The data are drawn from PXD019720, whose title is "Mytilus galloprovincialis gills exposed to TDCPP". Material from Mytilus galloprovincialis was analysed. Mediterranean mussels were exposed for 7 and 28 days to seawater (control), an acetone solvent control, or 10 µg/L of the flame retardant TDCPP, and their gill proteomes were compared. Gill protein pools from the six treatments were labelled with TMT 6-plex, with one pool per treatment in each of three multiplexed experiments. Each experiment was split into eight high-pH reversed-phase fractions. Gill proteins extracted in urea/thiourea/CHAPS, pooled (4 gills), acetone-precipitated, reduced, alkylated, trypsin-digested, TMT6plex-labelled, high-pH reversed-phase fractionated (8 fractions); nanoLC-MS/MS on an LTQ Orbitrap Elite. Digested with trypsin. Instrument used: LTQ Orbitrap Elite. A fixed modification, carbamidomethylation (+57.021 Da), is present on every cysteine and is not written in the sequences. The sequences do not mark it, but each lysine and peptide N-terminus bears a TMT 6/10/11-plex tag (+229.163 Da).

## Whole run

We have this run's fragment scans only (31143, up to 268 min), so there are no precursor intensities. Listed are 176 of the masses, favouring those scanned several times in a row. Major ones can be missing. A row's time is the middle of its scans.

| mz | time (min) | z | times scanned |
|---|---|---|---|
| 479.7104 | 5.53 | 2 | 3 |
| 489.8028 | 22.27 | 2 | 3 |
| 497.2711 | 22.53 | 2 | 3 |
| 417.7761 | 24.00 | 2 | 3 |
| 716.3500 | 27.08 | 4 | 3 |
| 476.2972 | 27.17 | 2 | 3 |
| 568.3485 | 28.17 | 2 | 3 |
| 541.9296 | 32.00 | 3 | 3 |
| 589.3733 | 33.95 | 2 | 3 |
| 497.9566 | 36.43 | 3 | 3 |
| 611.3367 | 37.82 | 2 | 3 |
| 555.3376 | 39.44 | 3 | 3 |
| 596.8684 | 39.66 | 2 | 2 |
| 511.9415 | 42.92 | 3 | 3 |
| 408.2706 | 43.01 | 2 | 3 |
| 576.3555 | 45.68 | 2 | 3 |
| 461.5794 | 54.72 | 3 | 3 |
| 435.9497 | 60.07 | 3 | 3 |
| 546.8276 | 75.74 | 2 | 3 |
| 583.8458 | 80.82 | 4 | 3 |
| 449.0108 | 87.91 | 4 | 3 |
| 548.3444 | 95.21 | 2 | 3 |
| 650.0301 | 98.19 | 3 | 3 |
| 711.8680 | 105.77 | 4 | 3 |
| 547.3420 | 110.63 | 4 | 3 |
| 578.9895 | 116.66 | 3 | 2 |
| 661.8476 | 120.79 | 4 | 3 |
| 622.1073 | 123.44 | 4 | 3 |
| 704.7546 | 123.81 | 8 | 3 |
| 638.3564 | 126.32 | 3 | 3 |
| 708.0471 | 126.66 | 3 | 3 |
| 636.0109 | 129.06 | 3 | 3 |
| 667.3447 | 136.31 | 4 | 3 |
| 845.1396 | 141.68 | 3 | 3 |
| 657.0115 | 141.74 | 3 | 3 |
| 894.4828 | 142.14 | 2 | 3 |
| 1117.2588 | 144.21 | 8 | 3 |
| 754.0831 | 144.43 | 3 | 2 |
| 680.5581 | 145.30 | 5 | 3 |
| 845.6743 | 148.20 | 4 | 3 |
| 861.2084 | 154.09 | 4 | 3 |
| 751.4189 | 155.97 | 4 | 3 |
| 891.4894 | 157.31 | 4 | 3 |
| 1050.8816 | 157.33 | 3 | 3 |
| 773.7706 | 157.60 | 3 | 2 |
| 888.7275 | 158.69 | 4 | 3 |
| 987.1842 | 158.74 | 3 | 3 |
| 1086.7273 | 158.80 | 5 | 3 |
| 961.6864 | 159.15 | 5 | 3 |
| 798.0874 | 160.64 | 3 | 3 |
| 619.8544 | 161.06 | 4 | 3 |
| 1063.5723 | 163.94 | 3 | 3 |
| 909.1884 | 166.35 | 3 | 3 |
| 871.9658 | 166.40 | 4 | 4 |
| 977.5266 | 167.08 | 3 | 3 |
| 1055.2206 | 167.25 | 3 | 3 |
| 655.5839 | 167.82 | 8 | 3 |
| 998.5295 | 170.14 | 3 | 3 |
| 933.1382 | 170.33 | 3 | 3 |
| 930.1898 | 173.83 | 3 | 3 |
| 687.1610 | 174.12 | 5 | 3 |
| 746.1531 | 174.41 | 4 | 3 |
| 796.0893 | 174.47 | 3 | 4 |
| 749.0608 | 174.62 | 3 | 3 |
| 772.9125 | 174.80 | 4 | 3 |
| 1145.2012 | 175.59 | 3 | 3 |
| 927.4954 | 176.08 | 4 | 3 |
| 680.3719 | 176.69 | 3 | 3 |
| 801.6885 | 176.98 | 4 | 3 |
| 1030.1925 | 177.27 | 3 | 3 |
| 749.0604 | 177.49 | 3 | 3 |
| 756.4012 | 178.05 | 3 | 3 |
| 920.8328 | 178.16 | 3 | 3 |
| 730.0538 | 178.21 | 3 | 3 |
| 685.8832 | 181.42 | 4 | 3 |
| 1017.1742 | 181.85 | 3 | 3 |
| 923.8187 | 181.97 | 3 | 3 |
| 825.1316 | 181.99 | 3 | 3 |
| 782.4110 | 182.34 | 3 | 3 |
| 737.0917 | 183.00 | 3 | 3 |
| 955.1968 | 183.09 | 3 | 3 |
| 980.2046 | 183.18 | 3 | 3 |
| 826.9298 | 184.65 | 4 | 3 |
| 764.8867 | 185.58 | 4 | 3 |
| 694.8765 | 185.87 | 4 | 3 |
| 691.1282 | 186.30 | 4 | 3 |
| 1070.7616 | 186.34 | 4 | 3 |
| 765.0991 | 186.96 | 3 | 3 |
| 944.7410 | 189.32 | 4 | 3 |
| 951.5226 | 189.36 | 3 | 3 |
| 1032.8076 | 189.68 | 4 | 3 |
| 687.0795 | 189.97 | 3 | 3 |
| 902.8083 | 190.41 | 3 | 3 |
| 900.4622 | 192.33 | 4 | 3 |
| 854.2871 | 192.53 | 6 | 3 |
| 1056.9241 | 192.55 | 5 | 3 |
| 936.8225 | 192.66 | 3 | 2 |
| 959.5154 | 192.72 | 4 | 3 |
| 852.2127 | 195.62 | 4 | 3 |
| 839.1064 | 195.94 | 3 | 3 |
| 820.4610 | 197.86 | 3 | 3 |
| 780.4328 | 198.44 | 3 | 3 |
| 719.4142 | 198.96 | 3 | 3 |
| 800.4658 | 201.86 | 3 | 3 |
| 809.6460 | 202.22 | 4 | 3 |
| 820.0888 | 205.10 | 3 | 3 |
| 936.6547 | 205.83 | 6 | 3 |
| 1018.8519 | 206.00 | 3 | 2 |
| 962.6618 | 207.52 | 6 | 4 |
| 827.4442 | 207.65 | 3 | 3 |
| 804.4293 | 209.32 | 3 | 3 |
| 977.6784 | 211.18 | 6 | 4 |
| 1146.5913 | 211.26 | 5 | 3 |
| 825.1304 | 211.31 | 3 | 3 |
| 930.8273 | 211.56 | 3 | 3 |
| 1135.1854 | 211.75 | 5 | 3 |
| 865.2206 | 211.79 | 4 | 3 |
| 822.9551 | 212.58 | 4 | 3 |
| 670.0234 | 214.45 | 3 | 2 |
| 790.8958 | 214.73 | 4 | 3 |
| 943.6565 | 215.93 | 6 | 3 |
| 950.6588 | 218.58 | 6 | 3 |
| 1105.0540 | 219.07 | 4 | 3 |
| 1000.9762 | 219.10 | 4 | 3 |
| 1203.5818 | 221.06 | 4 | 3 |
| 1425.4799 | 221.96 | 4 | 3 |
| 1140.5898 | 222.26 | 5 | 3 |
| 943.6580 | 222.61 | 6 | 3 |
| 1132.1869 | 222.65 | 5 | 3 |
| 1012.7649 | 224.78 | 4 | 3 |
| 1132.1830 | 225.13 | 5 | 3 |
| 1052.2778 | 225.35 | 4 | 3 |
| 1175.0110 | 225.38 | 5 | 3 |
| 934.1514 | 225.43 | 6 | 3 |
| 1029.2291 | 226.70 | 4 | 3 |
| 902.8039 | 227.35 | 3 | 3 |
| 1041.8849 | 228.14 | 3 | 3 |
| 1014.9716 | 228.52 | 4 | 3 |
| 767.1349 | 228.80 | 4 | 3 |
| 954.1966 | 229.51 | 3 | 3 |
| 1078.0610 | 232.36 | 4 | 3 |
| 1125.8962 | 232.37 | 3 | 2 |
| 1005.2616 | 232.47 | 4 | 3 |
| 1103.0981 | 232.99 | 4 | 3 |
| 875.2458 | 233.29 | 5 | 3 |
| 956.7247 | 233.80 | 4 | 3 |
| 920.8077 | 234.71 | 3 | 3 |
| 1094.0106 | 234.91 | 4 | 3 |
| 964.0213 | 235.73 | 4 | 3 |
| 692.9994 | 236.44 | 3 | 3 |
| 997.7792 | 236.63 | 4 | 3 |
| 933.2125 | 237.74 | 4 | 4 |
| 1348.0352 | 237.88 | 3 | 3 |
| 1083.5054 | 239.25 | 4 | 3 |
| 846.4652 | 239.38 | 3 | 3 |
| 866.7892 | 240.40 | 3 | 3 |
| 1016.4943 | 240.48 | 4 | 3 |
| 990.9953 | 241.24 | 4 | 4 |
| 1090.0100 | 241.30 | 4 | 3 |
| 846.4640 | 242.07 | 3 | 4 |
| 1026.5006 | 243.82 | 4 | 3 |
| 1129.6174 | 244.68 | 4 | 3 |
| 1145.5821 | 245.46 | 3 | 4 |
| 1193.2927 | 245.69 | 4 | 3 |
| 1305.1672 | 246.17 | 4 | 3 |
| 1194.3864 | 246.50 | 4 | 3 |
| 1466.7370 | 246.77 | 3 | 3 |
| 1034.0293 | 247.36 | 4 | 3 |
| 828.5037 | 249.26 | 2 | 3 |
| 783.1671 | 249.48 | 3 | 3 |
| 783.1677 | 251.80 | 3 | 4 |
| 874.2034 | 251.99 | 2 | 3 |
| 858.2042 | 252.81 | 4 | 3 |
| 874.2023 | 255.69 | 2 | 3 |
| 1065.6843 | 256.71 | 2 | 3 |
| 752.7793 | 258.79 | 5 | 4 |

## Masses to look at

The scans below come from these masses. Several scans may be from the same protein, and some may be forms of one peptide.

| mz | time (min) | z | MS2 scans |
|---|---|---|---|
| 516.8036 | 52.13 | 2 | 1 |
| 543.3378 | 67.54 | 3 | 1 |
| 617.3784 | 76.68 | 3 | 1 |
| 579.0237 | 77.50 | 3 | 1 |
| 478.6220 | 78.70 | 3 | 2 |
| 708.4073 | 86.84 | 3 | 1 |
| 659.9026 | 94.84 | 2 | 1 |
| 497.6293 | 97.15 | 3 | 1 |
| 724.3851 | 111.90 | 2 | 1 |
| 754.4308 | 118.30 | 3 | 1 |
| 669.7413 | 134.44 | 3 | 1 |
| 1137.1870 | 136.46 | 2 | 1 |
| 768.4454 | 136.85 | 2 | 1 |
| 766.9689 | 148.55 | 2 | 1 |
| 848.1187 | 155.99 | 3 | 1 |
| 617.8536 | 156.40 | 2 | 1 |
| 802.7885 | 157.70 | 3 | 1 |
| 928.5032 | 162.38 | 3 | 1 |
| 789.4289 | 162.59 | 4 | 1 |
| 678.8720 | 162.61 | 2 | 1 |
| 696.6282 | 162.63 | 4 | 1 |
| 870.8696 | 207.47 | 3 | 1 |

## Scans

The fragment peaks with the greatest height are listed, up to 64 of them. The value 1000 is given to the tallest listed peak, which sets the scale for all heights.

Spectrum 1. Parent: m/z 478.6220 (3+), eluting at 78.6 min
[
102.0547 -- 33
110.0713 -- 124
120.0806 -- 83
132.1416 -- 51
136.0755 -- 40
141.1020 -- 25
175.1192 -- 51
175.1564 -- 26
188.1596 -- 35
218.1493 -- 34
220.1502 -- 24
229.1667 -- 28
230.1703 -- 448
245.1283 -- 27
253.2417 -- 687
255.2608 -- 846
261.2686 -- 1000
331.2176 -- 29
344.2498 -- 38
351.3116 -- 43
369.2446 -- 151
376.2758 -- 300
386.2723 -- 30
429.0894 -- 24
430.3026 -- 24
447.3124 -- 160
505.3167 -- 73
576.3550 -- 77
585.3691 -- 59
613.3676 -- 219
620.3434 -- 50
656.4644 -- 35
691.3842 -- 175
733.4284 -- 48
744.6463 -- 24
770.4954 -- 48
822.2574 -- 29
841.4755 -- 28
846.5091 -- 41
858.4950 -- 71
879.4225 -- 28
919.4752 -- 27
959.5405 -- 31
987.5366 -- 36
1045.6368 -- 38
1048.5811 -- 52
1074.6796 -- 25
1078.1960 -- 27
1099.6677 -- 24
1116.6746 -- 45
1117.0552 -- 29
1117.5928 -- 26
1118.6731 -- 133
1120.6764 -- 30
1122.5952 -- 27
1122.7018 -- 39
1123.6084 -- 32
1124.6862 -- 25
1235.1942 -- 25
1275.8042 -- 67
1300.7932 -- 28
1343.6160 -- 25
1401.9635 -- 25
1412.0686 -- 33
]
Top candidate: RPFIDEAK
Est. probability: 99%
From: Transcription factor SOX2 (SOX group B) (MGAL_10B094289, A0A8B6GVL8)
Interpreted peaks: whole tag 230.1703, y(1) 376.2758, b(3)-NH3 613.3676, y(4) 691.3842, y(2) 447.3124, F immonium 120.0806, y(3) 576.3550, b(5) 858.4950, y(7) 1048.5811, b(6) 987.5366, E immonium 102.0547, b(1) 386.2723, b(5)-NH3 841.4755

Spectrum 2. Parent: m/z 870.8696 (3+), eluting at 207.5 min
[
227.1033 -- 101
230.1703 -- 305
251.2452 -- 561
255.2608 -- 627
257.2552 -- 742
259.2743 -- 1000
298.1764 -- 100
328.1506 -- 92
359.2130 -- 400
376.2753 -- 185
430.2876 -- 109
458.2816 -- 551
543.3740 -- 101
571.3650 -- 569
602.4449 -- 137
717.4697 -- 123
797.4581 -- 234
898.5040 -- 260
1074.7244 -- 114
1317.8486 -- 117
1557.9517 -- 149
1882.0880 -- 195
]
Top candidate: EVLPETPLSVIEKDLLK
Est. probability: 99%
From: Lipid droplet-regulating VLDL assembly factor AUP1 (MGAL_10B022963, A0A8B6EU53)
Interpreted peaks: b(3) 571.3650, b(2) 458.2816, b(1) 359.2130, whole tag 230.1703, b(6) 898.5040, b(5) 797.4581, y(1) 376.2753, y(3) 602.4449, y(4) 717.4697, y(5) 1074.7244, a(2) 430.2876, int(PE) 227.1033, a(3) 543.3740, int(PLS) 298.1764, int(PET) 328.1506

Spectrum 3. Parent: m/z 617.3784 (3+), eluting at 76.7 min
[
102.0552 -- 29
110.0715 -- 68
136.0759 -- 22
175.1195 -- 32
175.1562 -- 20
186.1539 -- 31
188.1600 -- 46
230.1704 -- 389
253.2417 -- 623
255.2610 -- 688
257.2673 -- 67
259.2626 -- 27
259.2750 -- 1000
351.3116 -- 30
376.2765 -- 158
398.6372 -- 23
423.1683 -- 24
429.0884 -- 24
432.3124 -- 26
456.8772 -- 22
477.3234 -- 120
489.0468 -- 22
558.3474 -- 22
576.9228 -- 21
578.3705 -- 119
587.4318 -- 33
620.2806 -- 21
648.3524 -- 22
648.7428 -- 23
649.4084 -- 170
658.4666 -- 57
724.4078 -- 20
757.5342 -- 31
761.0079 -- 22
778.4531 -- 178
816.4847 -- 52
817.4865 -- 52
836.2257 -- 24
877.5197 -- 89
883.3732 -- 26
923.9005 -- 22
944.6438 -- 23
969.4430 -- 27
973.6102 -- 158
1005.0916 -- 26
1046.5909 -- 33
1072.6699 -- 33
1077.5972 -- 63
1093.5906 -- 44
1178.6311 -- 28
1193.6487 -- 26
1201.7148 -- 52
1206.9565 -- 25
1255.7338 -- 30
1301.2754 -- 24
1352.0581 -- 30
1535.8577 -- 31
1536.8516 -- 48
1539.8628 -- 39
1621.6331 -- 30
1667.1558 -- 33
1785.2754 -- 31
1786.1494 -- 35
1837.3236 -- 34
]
Top candidate: KAVTDVEATTK
Est. probability: 99%
From: DNA-(apurinic or apyrimidinic site) endonuclease (MGAL_10B004825, A0A8B6E5F8)
Interpreted peaks: whole tag 230.1704, y(5) 778.4531, y(4) 649.4084, b(5) 973.6102, y(1) 376.2765, y(2) 477.3234, y(3) 578.3705, y(6) 877.5197, b(2) 658.4666, b(7) 1201.7148, y(8) 1093.5906, b(1) 587.4318, b(6) 1072.6699, b(3) 757.5342, b(8)-NH3 1255.7338, E immonium 102.0552

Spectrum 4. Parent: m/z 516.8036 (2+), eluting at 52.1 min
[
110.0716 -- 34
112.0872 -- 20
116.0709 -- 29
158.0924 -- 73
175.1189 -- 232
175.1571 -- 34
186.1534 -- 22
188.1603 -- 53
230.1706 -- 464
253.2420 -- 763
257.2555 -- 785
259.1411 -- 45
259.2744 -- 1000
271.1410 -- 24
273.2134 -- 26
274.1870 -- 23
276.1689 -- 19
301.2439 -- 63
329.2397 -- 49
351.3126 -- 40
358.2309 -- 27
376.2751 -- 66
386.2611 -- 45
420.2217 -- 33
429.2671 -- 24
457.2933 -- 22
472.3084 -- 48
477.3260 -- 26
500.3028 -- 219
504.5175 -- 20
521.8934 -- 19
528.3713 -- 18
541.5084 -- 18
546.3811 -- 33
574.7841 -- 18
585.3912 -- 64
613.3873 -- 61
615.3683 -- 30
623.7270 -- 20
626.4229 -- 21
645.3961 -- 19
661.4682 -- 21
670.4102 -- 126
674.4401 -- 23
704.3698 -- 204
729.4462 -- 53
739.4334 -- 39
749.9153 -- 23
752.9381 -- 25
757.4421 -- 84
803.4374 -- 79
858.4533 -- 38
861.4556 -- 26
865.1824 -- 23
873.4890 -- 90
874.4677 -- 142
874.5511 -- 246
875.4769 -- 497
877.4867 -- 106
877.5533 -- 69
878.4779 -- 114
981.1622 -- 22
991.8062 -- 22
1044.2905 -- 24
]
Top candidate: VGNIGSTR
Est. probability: 99%
From: Chitin synthase (MGAL_10B070611, A0A8B6FB78)
Interpreted peaks: whole tag 230.1706, y(1) 175.1189, b(3) 500.3028, y(7) 704.3698, b(5) 670.4102, b(6) 757.4421, y(1)-NH3 158.0924, a(4) 585.3912, a(1) 301.2439, b(4) 613.3873, a(6) 729.4462, b(1) 329.2397, a(3) 472.3084, y(2)-NH3 259.1411, b(2) 386.2611, b(6)-H2O 739.4334, y(4) 420.2217, R-NH3 immonium 112.0872, y(2) 276.1689

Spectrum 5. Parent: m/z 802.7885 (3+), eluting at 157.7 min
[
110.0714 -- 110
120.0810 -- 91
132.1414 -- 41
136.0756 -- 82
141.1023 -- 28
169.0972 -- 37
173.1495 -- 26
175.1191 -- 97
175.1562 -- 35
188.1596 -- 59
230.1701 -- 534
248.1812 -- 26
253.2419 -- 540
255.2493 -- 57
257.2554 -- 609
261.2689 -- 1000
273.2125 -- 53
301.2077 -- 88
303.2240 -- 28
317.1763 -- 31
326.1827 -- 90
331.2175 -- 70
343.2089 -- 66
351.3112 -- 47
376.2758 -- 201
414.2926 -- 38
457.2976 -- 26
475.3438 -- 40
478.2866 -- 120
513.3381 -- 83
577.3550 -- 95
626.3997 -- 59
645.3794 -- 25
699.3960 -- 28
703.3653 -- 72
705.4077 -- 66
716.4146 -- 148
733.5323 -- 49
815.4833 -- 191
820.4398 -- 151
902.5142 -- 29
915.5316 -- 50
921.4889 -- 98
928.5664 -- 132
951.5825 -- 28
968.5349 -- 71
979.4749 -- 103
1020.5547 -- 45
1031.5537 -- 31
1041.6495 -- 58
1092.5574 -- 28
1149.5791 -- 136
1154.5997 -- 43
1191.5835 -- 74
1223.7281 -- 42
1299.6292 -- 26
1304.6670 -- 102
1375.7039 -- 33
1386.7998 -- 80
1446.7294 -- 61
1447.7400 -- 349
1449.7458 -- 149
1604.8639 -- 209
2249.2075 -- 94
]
Top candidate: TFVQDTVYDEFVKK
Est. probability: 99%
From: Omega-crystallin (MGAL_10B070892, A0A8B6GTS1)
Interpreted peaks: whole tag 230.1701, y(1) 376.2758, b(5) 820.4398, b(2) 478.2866, b(6) 921.4889, b(3) 577.3550, F immonium 120.0810, Y immonium 136.0756, y(7) 1386.7998, b(1) 331.2175, b(4) 705.4077, y(2) 733.5323, b(7) 1020.5547, y(6) 1223.7281, a(1) 303.2240

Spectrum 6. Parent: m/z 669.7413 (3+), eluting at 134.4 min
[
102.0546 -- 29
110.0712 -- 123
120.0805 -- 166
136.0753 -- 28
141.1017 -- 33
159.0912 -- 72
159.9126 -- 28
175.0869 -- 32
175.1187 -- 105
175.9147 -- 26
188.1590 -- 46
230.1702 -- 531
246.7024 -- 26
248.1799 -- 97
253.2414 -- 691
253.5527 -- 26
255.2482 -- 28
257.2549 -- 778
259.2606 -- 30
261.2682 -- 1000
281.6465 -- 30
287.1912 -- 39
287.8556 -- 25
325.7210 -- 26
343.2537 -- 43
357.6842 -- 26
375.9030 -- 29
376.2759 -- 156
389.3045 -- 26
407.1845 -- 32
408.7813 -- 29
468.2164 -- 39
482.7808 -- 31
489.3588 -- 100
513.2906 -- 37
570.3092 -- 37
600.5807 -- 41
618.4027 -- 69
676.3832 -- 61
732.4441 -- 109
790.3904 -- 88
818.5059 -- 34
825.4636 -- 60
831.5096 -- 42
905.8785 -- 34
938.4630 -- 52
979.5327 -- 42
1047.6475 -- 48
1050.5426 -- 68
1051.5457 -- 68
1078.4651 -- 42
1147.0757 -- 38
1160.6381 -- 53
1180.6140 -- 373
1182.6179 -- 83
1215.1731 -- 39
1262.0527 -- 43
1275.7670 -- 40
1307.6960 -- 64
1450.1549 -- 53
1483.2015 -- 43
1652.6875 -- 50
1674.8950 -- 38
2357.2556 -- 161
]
Top candidate: LKFEAEVNELK
Est. probability: 90%
From: RWD domain-containing protein (MGAL_10B088218, A0A8B6CEX3)
Interpreted peaks: whole tag 230.1702, F immonium 120.0805, y(1) 376.2759, y(4) 732.4441, y(2) 489.3588, y(3) 618.4027, y(9) 1307.6960, y(8) 1160.6381, b(5) 1047.6475, b(1) 343.2537, y(5) 831.5096, b(7) 1275.7670, E immonium 102.0546

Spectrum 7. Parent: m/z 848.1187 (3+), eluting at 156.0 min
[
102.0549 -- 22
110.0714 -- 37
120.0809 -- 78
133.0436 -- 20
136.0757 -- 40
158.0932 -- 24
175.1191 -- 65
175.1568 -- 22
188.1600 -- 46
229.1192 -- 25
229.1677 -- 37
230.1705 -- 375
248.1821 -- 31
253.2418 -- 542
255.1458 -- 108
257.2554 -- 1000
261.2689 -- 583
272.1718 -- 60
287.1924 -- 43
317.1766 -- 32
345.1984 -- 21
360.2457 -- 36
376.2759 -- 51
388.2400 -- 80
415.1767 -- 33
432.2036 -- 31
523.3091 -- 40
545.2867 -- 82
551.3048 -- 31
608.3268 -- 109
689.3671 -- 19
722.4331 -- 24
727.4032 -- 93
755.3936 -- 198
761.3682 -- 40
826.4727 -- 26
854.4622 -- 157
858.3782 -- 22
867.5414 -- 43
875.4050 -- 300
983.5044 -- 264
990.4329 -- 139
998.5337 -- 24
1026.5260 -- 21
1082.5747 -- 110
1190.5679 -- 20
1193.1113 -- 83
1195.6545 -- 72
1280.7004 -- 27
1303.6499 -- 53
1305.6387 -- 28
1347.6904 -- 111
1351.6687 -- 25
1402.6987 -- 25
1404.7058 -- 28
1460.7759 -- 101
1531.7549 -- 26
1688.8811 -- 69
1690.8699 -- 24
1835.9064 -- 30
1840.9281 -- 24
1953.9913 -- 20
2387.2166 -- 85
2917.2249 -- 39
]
Top candidate: GTYGFVEVIKDNSEICPR
Est. probability: 99%
From: MACPF domain-containing protein (MGAL_10B031320, A0A8B6CM93)
Interpreted peaks: whole tag 230.1705, y(7) 875.4050, b(7) 983.5044, b(5) 755.3936, b(6) 854.4622, y(8) 990.4329, y(9) 1347.6904, b(8) 1082.5747, b(4) 608.3268, y(2)-NH3 255.1458, y(10) 1460.7759, a(5) 727.4032, y(4) 545.2867, b(2) 388.2400, F immonium 120.0809, b(9) 1195.6545, y(12) 1688.8811, y(1) 175.1191, y(2) 272.1718, b(1) 287.1924, y(6) 761.3682, a(3) 523.3091, Y immonium 136.0757, a(2) 360.2457, y(3)-NH3 415.1767, y(3) 432.2036, b(3) 551.3048, a(6) 826.4727, int(VE) 229.1192, y(1)-NH3 158.0932, E immonium 102.0549, y(7)-NH3 858.3782, C(cam) immonium 133.0436

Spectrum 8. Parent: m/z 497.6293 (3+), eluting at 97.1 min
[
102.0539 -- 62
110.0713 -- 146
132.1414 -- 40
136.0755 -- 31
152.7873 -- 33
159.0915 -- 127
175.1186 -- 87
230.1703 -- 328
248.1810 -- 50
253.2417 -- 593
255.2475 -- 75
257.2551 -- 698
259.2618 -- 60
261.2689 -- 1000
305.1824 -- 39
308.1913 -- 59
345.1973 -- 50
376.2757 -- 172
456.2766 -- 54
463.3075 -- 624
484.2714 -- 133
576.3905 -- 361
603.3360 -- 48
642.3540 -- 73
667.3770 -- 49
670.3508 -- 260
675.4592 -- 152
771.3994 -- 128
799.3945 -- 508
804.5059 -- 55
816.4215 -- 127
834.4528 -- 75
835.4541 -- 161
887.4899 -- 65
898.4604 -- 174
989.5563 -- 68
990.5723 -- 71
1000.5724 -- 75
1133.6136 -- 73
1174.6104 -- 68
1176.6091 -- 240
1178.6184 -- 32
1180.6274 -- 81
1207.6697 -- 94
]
Top candidate: DRWEVISK
Est. probability: 99%
From: DnaJ homolog subfamily C member 2 (MGAL_10B029938, A0A8B6BTN1)
Interpreted peaks: y(2) 463.3075, b(4)-NH3 799.3945, y(3) 576.3905, whole tag 230.1703, b(3)-NH3 670.3508, b(5)-NH3 898.4604, y(1) 376.2757, y(4) 675.4592, b(2)-NH3 484.2714, b(4) 816.4215, W immonium 159.0915, y(6) 990.5723, E immonium 102.0539, y(5) 804.5059, b(1) 345.1973

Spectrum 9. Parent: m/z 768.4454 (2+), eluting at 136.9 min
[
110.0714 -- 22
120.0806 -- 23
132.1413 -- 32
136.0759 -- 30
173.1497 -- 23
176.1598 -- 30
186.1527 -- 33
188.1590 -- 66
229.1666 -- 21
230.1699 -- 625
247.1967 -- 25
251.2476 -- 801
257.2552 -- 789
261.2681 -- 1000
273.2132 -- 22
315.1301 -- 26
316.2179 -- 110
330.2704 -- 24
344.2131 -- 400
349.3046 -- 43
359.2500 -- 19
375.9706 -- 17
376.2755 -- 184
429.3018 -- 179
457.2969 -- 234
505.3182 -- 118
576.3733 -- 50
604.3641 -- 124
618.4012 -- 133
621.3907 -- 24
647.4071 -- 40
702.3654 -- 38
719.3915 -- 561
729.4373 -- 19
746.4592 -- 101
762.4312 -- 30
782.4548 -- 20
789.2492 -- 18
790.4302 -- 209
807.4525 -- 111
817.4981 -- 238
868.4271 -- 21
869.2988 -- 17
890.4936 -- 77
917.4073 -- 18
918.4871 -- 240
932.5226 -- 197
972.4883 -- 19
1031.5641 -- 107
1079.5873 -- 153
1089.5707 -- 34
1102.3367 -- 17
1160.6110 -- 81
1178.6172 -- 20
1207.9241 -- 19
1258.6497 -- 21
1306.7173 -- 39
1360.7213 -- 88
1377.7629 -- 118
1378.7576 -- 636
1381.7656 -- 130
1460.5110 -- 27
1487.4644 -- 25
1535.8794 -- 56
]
Top candidate: NLFDAQLEK
Est. probability: 99%
From: Link domain-containing protein (MGAL_10B058414, A0A8B6BRW7)
Interpreted peaks: whole tag 230.1699, b(4) 719.3915, b(1) 344.2131, b(6) 918.4871, y(5) 817.4981, b(2) 457.2969, b(5) 790.4302, y(6) 932.5226, y(1) 376.2755, a(2) 429.3018, y(7) 1079.5873, y(3) 618.4012, b(3) 604.3641, y(2) 505.3182, a(1) 316.2179, b(7) 1031.5641, y(4) 746.4592, b(8) 1160.6110, a(6) 890.4936, precursor 1535.8794, a(3) 576.3733, b(4)-NH3 702.3654, a(5) 762.4312, int(DAQ) 315.1301, F immonium 120.0806, y(4)-NH3 729.4373, y(1)-NH3 359.2500

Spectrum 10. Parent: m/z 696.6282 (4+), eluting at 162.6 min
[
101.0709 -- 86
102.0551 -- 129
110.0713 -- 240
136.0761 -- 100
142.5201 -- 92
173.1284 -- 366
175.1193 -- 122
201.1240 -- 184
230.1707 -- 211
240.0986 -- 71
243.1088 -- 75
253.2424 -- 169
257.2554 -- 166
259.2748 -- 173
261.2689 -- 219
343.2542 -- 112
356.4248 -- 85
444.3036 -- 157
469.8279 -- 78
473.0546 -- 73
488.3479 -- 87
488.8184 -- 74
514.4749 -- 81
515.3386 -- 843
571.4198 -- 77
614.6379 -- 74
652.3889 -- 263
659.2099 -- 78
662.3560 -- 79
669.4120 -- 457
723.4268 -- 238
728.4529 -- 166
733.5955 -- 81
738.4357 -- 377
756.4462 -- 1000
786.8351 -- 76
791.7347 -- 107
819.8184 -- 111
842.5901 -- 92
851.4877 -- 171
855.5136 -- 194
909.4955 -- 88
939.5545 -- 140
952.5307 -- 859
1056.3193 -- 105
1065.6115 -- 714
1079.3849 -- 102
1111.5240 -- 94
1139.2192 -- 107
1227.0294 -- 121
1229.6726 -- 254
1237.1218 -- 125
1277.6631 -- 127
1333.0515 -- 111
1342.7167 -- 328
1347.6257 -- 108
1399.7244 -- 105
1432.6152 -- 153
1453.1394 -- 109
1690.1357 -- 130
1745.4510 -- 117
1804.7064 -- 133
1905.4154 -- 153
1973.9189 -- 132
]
Top candidate: ITAPGSVTVEEQNYLTQAHNLLR
Est. probability: 99%
From: SCP domain-containing protein (MGAL_10B089594, A0A8B6ETA0)
Interpreted peaks: b(6) 756.4462, y(8) 952.5307, b(3) 515.3386, y(9) 1065.6115, b(5) 669.4120, b(6)-H2O 738.4357, int(VT-CO) 173.1284, y(11) 1342.7167, y(5) 652.3889, H immonium 110.0713, y(6) 723.4268, whole tag 230.1707, b(7) 855.5136, int(VT) 201.1240, y(7) 851.4877, a(6) 728.4529, b(2) 444.3036, E immonium 102.0551, y(1) 175.1193, b(1) 343.2542, Y immonium 136.0761, Q immonium 101.0709, int(QN) 243.1088

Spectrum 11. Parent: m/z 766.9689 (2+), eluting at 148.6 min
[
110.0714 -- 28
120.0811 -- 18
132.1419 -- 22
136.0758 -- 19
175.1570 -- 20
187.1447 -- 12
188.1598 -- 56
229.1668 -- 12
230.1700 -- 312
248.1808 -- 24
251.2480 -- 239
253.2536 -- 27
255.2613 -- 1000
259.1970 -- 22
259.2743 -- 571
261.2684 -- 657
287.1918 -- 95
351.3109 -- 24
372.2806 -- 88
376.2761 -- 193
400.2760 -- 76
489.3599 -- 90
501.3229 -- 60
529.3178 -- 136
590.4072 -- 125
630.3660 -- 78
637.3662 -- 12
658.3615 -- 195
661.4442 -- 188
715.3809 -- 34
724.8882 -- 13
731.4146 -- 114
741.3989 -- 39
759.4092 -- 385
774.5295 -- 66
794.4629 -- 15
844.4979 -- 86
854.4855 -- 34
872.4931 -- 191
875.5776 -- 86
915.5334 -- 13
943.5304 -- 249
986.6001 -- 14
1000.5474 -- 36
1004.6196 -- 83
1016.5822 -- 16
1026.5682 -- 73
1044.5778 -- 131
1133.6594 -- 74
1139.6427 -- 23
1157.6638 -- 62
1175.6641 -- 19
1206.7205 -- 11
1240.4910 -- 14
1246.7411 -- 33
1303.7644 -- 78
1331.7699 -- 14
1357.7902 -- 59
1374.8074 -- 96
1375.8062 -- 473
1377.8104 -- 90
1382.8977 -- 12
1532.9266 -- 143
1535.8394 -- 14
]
Top candidate: GIELDISSIK
Est. probability: 60%
From: Uncharacterized protein (MGAL_10B070382, A0A8B6FDR0), if the peptide is right
Interpreted peaks: whole tag 230.1700, y(1) 376.2761, precursor 1532.9266, b(3) 529.3178, b(8) 1044.5778, b(1) 287.1918, y(2) 489.3599, a(2) 372.2806, y(7) 1004.6196, b(2) 400.2760, y(8) 1133.6594, b(8)-H2O 1026.5682, b(9) 1157.6638, a(3) 501.3229, y(9) 1246.7411, b(9)-H2O 1139.6427, a(1) 259.1970, a(8) 1016.5822, y(7)-H2O 986.6001

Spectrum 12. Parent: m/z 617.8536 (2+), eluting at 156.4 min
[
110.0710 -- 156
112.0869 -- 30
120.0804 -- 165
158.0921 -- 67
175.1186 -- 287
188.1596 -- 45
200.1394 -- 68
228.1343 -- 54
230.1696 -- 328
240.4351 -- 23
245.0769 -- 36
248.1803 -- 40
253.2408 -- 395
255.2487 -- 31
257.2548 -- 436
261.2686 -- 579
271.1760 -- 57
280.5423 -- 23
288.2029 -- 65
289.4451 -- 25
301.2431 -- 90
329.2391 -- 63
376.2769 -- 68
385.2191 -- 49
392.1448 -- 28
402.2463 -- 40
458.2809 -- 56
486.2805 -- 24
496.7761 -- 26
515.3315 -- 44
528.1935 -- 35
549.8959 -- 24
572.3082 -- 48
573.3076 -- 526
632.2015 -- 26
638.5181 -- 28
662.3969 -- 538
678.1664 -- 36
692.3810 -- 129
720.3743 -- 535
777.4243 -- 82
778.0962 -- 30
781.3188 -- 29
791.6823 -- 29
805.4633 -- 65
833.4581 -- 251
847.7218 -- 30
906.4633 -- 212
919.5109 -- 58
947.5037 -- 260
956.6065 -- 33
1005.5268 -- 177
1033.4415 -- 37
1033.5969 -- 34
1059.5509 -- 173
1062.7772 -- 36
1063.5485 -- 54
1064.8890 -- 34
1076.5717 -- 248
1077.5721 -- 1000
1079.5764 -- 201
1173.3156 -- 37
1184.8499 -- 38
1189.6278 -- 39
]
Top candidate: VEDFLNLR
Est. probability: 99%
From: Intraflagellar transport protein 56 (MGAL_10B033604, A0A8B6C9P1)
Interpreted peaks: y(5) 662.3969, b(4) 720.3743, b(3) 573.3076, whole tag 230.1696, y(1) 175.1186, b(6) 947.5037, b(5) 833.4581, y(7) 906.4633, F immonium 120.0804, a(4) 692.3810, a(1) 301.2431, y(6) 777.4243, y(1)-NH3 158.0921, a(5) 805.4633, y(2) 288.2029, b(1) 329.2391, a(6) 919.5109, y(2)-NH3 271.1760, b(2) 458.2809, y(3)-NH3 385.2191, y(4) 515.3315, y(3) 402.2463, R-NH3 immonium 112.0869, int(EDF) 392.1448

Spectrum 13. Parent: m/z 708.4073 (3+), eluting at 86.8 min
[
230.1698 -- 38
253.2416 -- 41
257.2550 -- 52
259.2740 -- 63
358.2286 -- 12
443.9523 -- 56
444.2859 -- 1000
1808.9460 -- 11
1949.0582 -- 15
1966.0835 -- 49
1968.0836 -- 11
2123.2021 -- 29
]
Top candidate: QLNSAQEFKNEK
Est. probability: 60%
From: DnaJ homolog subfamily C member 3 (MGAL_10B059876, A0A8B6BPW4), if the peptide is right
Interpreted peaks: whole tag 230.1698, precursor 2123.2021, b(1) 358.2286

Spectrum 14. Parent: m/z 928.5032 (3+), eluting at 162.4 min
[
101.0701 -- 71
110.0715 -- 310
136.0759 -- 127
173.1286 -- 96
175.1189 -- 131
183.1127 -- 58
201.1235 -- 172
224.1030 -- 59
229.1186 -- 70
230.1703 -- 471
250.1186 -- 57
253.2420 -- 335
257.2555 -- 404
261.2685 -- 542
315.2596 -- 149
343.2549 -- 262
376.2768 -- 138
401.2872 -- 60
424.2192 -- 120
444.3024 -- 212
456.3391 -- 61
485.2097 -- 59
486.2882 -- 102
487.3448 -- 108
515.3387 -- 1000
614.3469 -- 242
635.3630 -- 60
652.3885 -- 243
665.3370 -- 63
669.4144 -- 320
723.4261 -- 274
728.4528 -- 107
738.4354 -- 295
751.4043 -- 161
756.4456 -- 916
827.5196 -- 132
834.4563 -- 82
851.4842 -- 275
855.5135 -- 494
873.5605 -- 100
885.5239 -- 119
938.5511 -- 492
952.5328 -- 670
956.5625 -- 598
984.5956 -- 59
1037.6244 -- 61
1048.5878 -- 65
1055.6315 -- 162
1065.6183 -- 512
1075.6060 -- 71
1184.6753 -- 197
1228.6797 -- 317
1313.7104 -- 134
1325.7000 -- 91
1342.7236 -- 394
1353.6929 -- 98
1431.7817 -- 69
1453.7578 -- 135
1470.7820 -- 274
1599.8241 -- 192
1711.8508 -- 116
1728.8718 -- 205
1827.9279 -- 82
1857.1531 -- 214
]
Same neutral mass as scan 10, in a different charge state and at about the same time. Shared peaks include scan 10's b(7), y(1), y(5), y(6), y(7), y(8), y(9) and y(11).
Top candidate: ITAPGSVTVEEQNYLTQAHNLLR
Est. probability: 99%
From: SCP domain-containing protein (MGAL_10B089594, A0A8B6ETA0)
Interpreted peaks: b(3) 515.3387, b(6) 756.4456, y(8) 952.5328, b(8) 956.5625, y(9) 1065.6183, b(7) 855.5135, b(8)-H2O 938.5511, whole tag 230.1703, y(11) 1342.7236, b(5) 669.4144, y(10) 1228.6797, H immonium 110.0715, b(6)-H2O 738.4354, y(7) 851.4842, y(6) 723.4261, y(12) 1470.7820, b(1) 343.2549, y(5) 652.3885, b(2) 444.3024, y(14) 1728.8718, b(10) 1184.6753, y(13) 1599.8241, int(VT) 201.1235, b(9) 1055.6315, a(1) 315.2596, y(12)-NH3 1453.7578, b(11) 1313.7104, a(7) 827.5196, y(1) 175.1189, Y immonium 136.0759, y(14)-NH3 1711.8508, a(3) 487.3448, a(6) 728.4528, int(VT-CO) 173.1286, y(11)-NH3 1325.7000, y(7)-NH3 834.4563, y(15) 1827.9279, Q immonium 101.0701, int(VE) 229.1186, y(9)-NH3 1048.5878, b(9)-H2O 1037.6244, y(3) 401.2872, y(5)-NH3 635.3630, int(VT-H2O) 183.1127

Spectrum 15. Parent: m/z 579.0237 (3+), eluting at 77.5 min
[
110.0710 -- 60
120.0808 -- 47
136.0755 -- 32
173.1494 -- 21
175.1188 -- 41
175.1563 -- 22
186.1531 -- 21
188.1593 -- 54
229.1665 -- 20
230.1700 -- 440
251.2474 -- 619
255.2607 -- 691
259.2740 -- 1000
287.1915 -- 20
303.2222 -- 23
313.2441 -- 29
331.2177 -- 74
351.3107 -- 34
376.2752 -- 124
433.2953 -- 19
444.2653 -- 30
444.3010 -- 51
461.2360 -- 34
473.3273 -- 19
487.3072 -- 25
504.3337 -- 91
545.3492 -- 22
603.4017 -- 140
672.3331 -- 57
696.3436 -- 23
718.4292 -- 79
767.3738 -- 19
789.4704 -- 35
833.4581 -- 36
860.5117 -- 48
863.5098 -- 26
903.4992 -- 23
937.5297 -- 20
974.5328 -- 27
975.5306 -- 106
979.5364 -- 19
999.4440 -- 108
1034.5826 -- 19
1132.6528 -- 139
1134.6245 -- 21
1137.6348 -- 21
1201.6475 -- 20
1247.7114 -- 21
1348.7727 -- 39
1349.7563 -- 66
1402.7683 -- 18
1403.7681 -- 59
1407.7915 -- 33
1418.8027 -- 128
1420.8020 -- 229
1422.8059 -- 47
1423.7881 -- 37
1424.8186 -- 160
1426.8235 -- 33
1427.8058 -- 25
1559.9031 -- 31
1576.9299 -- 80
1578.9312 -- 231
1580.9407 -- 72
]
Top candidate: TLTKDDVQK
Est. probability: 90%
From: Cilia- and flagella-associated protein 206 (MGAL_10B006720, A0A8B6GA24)
Interpreted peaks: whole tag 230.1700, y(3) 603.4017, b(6) 1132.6528, y(1) 376.2752, y(2) 504.3337, y(4) 718.4292, b(1) 331.2177, b(2) 444.3010, y(5) 833.4581, y(2)-NH3 487.3072, a(1) 303.2222, b(3) 545.3492

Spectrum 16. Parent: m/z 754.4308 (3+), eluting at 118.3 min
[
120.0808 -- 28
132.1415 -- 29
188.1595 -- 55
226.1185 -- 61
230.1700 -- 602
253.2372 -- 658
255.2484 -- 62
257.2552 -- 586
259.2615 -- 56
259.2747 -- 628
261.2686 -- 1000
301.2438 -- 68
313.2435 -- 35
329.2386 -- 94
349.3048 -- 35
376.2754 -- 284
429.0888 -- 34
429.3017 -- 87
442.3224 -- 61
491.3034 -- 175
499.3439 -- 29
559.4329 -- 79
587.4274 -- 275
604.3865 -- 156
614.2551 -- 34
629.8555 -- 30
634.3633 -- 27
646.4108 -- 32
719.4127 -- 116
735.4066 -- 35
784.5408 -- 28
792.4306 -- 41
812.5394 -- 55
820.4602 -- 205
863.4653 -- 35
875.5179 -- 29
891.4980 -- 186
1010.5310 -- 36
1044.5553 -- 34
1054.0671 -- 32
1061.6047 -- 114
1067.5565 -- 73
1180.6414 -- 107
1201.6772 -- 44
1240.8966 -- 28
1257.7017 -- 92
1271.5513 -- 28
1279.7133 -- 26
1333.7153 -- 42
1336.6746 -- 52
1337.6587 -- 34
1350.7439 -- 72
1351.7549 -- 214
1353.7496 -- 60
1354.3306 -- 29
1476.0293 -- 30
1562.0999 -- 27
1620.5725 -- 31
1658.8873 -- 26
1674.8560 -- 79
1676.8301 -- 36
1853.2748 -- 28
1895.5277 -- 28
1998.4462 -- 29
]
Top candidate: KPQLCN[Deamidated]GLATDIDK
Est. probability: 99%
From: Link domain-containing protein (MGAL_10B058414, A0A8B6BRW7)
Interpreted peaks: whole tag 230.1700, y(1) 376.2754, b(1) 587.4274, y(5) 820.4602, y(6) 891.4980, y(2) 491.3034, y(3) 604.3865, y(4) 719.4127, y(8) 1061.6047, b(7) 1257.7017, y(13) 1674.8560, a(1) 559.4329, b(8)-NH3 1353.7496, b(3) 812.5394, a(3) 784.5408

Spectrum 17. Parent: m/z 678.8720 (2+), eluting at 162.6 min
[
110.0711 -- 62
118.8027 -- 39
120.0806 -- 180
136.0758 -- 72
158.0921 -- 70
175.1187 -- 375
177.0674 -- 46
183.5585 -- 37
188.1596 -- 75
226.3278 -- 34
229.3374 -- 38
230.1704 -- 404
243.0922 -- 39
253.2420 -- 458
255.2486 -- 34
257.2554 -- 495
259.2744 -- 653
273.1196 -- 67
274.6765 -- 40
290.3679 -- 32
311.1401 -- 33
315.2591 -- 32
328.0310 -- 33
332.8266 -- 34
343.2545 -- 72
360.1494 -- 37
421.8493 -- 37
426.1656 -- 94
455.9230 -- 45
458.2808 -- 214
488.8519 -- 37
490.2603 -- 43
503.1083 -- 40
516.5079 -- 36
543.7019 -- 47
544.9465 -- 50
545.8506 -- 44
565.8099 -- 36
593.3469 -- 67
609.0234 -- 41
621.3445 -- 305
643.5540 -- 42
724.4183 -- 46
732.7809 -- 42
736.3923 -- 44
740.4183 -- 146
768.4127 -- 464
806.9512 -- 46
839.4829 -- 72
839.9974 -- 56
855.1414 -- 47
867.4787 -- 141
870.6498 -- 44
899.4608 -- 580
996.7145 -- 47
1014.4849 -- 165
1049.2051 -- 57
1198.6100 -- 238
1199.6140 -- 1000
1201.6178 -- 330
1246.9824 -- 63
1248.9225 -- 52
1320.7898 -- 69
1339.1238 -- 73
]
Top candidate: LDYFVLSDR
Est. probability: 99%
From: DNA-(apurinic or apyrimidinic site) endonuclease (MGAL_10B004825, A0A8B6E5F8)
Interpreted peaks: y(7) 899.4608, b(4) 768.4127, whole tag 230.1704, y(1) 175.1187, b(3) 621.3445, b(2) 458.2808, F immonium 120.0806, y(8) 1014.4849, a(4) 740.4183, b(5) 867.4787, int(DYF) 426.1656, a(5) 839.4829, b(1) 343.2545, Y immonium 136.0758, y(1)-NH3 158.0921, a(3) 593.3469, y(2)-NH3 273.1196, y(6) 736.3923, y(4) 490.2603, y(3)-NH3 360.1494, a(1) 315.2591

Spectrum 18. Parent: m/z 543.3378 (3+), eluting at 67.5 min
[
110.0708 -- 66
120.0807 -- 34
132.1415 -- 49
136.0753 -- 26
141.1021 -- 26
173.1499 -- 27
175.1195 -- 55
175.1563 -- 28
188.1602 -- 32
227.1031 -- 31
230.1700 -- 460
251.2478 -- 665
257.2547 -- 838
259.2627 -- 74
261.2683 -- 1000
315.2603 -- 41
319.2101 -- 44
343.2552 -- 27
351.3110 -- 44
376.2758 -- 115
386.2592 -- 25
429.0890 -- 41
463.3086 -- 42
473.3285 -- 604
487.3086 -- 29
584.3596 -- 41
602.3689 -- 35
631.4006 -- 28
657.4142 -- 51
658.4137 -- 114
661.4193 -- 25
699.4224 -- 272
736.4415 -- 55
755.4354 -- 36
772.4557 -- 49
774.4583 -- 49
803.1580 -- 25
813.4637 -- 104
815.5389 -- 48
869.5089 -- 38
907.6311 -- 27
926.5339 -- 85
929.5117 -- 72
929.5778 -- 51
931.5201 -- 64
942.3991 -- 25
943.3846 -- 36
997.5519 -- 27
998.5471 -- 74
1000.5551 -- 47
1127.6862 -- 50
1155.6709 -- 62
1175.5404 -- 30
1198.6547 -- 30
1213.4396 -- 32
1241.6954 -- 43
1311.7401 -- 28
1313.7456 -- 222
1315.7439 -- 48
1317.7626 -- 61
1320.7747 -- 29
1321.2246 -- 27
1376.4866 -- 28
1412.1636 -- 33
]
Top candidate: LKDNPEPK
Est. probability: 99%
From: RWD domain-containing protein (MGAL_10B088218, A0A8B6CEX3)
Interpreted peaks: y(2) 473.3285, whole tag 230.1700, y(4) 699.4224, y(1) 376.2758, y(5) 813.4637, b(6) 1155.6709, b(4) 929.5778, a(6) 1127.6862, b(3) 815.5389, a(1) 315.2603, y(3)-H2O 584.3596, y(3) 602.3689, b(1) 343.2552

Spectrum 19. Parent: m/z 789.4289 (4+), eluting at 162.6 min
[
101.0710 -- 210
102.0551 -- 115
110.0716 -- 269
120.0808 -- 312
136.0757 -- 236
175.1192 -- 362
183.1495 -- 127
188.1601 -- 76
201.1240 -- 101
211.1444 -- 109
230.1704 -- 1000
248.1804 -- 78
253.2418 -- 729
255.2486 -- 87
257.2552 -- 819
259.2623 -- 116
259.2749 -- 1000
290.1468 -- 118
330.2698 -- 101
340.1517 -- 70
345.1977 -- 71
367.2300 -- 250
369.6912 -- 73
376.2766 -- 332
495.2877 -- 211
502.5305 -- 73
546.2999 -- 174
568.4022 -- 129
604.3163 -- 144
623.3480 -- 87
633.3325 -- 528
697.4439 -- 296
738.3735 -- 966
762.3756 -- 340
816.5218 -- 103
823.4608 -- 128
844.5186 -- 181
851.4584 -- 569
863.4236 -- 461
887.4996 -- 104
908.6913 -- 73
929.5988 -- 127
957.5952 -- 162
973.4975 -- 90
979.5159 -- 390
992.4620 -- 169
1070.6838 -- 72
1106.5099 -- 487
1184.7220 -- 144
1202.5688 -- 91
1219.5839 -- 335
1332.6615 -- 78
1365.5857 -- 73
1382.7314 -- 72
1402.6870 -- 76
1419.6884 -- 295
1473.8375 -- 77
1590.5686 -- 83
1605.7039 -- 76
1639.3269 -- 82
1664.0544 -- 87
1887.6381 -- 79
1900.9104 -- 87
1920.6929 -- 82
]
Top candidate: HQQDLQPLKEFLLNETESGNISR
Est. probability: 99%
From: tRNA (Cytosine34-C5)-methyltransferase (MGAL_10B053053, A0A8B6FA82)
Interpreted peaks: whole tag 230.1704, b(4) 738.3735, b(5) 851.4584, y(6) 633.3325, y(10) 1106.5099, y(8) 863.4236, b(6) 979.5159, y(1) 175.1192, y(7) 762.3756, y(11) 1219.5839, F immonium 120.0808, int(PLKE) 697.4439, H immonium 110.0716, b(1) 367.2300, b(2) 495.2877, Q immonium 101.0710, int(PLKEF) 844.5186, y(5) 546.2999, y(9) 992.4620, int(PLKEFL) 957.5952, int(PLK) 568.4022, a(5) 823.4608, int(PL-CO) 183.1495, E immonium 102.0551, int(PL) 211.1444, int(IS) 201.1240, y(11)-NH3 1202.5688, b(3) 623.3480, b(4)++ 369.6912

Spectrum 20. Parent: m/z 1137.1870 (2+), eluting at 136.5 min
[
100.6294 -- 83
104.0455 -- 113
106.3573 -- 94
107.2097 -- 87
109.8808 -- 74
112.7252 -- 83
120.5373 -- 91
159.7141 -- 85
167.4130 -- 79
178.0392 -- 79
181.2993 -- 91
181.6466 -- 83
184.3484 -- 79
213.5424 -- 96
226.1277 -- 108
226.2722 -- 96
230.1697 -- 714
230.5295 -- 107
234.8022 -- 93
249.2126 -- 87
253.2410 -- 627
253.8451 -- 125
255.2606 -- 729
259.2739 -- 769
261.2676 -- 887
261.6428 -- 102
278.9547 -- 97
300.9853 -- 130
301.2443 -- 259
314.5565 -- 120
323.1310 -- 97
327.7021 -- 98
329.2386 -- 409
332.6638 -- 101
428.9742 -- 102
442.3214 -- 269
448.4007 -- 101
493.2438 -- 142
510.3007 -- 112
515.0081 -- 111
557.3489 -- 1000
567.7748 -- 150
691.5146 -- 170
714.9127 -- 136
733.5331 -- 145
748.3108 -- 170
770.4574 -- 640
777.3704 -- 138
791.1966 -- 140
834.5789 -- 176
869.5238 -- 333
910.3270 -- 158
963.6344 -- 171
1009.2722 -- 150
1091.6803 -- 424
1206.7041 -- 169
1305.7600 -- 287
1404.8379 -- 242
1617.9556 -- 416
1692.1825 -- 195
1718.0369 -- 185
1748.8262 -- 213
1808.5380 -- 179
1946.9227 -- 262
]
Top candidate: VLDVNVVVDQETKK
Est. probability: 99%
From: RNA-binding protein Musashi (MGAL_10B043474, A0A8B6D2S3)
Interpreted peaks: b(3) 557.3489, whole tag 230.1697, b(5) 770.4574, y(5) 1091.6803, y(10) 1617.9556, b(1) 329.2386, b(6) 869.5238, y(7) 1305.7600, b(2) 442.3214, a(1) 301.2443, y(8) 1404.8379, y(3) 834.5789, y(6) 1206.7041, y(2) 733.5331

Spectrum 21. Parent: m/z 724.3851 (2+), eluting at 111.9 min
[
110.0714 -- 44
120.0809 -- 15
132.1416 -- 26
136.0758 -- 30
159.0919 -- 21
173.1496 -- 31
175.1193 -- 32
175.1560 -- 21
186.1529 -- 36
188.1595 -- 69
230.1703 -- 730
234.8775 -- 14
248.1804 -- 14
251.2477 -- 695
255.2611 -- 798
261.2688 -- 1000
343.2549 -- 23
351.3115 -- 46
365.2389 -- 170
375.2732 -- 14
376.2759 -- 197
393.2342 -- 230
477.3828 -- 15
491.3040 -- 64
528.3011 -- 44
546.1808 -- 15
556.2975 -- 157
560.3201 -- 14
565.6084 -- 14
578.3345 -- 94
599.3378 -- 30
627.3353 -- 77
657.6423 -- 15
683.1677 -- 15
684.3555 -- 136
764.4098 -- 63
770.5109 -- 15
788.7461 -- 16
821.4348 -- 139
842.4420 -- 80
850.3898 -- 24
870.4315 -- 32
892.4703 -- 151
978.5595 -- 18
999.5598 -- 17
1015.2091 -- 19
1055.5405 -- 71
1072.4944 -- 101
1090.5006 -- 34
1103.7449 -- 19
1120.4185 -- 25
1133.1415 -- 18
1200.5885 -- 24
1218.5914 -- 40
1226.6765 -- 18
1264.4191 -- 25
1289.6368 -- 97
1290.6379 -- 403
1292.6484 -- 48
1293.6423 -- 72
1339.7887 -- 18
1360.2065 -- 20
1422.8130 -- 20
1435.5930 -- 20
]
Top candidate: YYAGWSDK
Est. probability: 99%
From: Omega-crystallin (MGAL_10B070892, A0A8B6GTS1)
Interpreted peaks: whole tag 230.1703, b(1) 393.2342, y(1) 376.2759, a(1) 365.2389, b(2) 556.2975, y(6) 892.4703, y(5) 821.4348, b(4) 684.3555, b(7) 1072.4944, y(3) 578.3345, a(5) 842.4420, b(3) 627.3353, y(7) 1055.5405, y(2) 491.3040, y(4) 764.4098, a(2) 528.3011, b(5) 870.4315, a(3) 599.3378, Y immonium 136.0758, W immonium 159.0919, y(3)-H2O 560.3201

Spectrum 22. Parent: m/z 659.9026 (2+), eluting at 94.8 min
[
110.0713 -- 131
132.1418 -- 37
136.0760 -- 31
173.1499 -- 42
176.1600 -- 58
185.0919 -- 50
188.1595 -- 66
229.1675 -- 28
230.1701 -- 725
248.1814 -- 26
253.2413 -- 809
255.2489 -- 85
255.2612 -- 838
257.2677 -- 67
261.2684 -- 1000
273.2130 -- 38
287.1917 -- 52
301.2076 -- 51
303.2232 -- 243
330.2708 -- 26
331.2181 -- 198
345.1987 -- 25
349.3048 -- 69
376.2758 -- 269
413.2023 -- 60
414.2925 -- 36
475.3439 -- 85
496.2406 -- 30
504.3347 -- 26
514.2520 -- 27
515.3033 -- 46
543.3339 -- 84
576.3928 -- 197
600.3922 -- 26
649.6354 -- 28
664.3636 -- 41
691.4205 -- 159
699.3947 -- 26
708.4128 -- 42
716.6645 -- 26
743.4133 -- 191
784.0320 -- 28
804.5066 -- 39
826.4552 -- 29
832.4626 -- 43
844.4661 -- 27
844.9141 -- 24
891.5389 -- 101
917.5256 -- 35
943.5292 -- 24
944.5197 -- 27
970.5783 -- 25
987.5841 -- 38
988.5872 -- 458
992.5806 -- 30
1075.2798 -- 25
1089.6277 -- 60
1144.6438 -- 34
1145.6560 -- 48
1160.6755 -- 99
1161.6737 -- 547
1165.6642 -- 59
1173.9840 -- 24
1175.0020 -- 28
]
Top candidate: TPSLDTVK
Est. probability: 99%
From: Cilia- and flagella-associated protein 206 (MGAL_10B006720, A0A8B6GA24)
Interpreted peaks: whole tag 230.1701, y(7) 988.5872, y(1) 376.2758, a(1) 303.2232, b(1) 331.2181, y(3) 576.3928, b(5) 743.4133, y(4) 691.4205, y(6) 891.5389, y(2) 475.3439, int(PSLD) 413.2023, b(3) 515.3033, y(5) 804.5066, b(6)-H2O 826.4552, b(6) 844.4661, int(PSLDT) 514.2520, y(7)-H2O 970.5783, b(7) 943.5292

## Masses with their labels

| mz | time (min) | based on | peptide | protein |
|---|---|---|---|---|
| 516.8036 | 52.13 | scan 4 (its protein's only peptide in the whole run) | VGNIGSTR | Chitin synthase (A0A8B6FB78) (rests on one peptide) |
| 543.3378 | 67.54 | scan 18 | LKDNPEPK | RWD domain-containing protein (A0A8B6CEX3) |
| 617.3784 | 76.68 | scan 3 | KAVTDVEATTK | DNA-(apurinic or apyrimidinic site) endonuclease (A0A8B6E5F8) |
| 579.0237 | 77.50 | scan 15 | TLTKDDVQK | Cilia- and flagella-associated protein 206 (A0A8B6GA24) |
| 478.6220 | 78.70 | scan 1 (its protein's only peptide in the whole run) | RPFIDEAK | Transcription factor SOX2 (SOX group B) (A0A8B6GVL8) (rests on one peptide) |
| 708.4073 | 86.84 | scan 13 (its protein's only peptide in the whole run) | QLNSAQEFKNEK (uncertain) | DnaJ homolog subfamily C member 3 (A0A8B6BPW4), if the peptide is right (rests on one peptide) |
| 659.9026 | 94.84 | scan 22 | TPSLDTVK | Cilia- and flagella-associated protein 206 (A0A8B6GA24) |
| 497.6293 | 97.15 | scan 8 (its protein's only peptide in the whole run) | DRWEVISK | DnaJ homolog subfamily C member 2 (A0A8B6BTN1) (rests on one peptide) |
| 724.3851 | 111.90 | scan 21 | YYAGWSDK | Omega-crystallin (A0A8B6GTS1) |
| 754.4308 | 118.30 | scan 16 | KPQLCN[Deamidated]GLATDIDK | Link domain-containing protein (A0A8B6BRW7) |
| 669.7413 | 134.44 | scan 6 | LKFEAEVNELK | RWD domain-containing protein (A0A8B6CEX3) |
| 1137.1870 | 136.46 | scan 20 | VLDVNVVVDQETKK | RNA-binding protein Musashi (A0A8B6D2S3) |
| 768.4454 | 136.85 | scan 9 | NLFDAQLEK | Link domain-containing protein (A0A8B6BRW7) |
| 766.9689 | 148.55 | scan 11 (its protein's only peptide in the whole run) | GIELDISSIK (uncertain) | Uncharacterized protein (A0A8B6FDR0), if the peptide is right (rests on one peptide) |
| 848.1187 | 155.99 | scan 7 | GTYGFVEVIKDNSEICPR | MACPF domain-containing protein (A0A8B6CM93) |
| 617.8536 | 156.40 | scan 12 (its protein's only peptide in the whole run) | VEDFLNLR | Intraflagellar transport protein 56 (A0A8B6C9P1) (rests on one peptide) |
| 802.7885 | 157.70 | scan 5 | TFVQDTVYDEFVKK | Omega-crystallin (A0A8B6GTS1) |
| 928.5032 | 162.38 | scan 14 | ITAPGSVTVEEQNYLTQAHNLLR | SCP domain-containing protein (A0A8B6ETA0) |
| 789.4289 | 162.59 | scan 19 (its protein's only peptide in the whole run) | HQQDLQPLKEFLLNETESGNISR | tRNA (Cytosine34-C5)-methyltransferase (A0A8B6FA82) (rests on one peptide) |
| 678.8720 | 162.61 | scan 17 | LDYFVLSDR | DNA-(apurinic or apyrimidinic site) endonuclease (A0A8B6E5F8) |
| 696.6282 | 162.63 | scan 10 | ITAPGSVTVEEQNYLTQAHNLLR | SCP domain-containing protein (A0A8B6ETA0) |
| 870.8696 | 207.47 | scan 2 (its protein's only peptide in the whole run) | EVLPETPLSVIEKDLLK | Lipid droplet-regulating VLDL assembly factor AUP1 (A0A8B6EU53) (rests on one peptide) |

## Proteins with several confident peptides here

- Scans 3 and 17: 2 peptides of DNA-(apurinic or apyrimidinic site) endonuclease (MGAL_10B004825, A0A8B6E5F8). These scans cover residues 45-55 and 317-325 of its 353 residues.
- Scans 5 and 21: 2 peptides of Omega-crystallin (MGAL_10B070892, A0A8B6GTS1). These scans cover residues 126-133 and 303-316 of its 495 residues.
- Scans 6 and 18: 2 peptides of RWD domain-containing protein (MGAL_10B088218, A0A8B6CEX3). These scans cover residues 158-168 and 172-179 of its 1265 residues.
- Scans 9 and 16: 2 peptides of Link domain-containing protein (MGAL_10B058414, A0A8B6BRW7). These scans cover residues 53-61 and 712-725 of its 1078 residues.
- Scans 15 and 22: 2 peptides of Cilia- and flagella-associated protein 206 (MGAL_10B006720, A0A8B6GA24). These scans cover residues 53-61 and 75-82 of its 622 residues.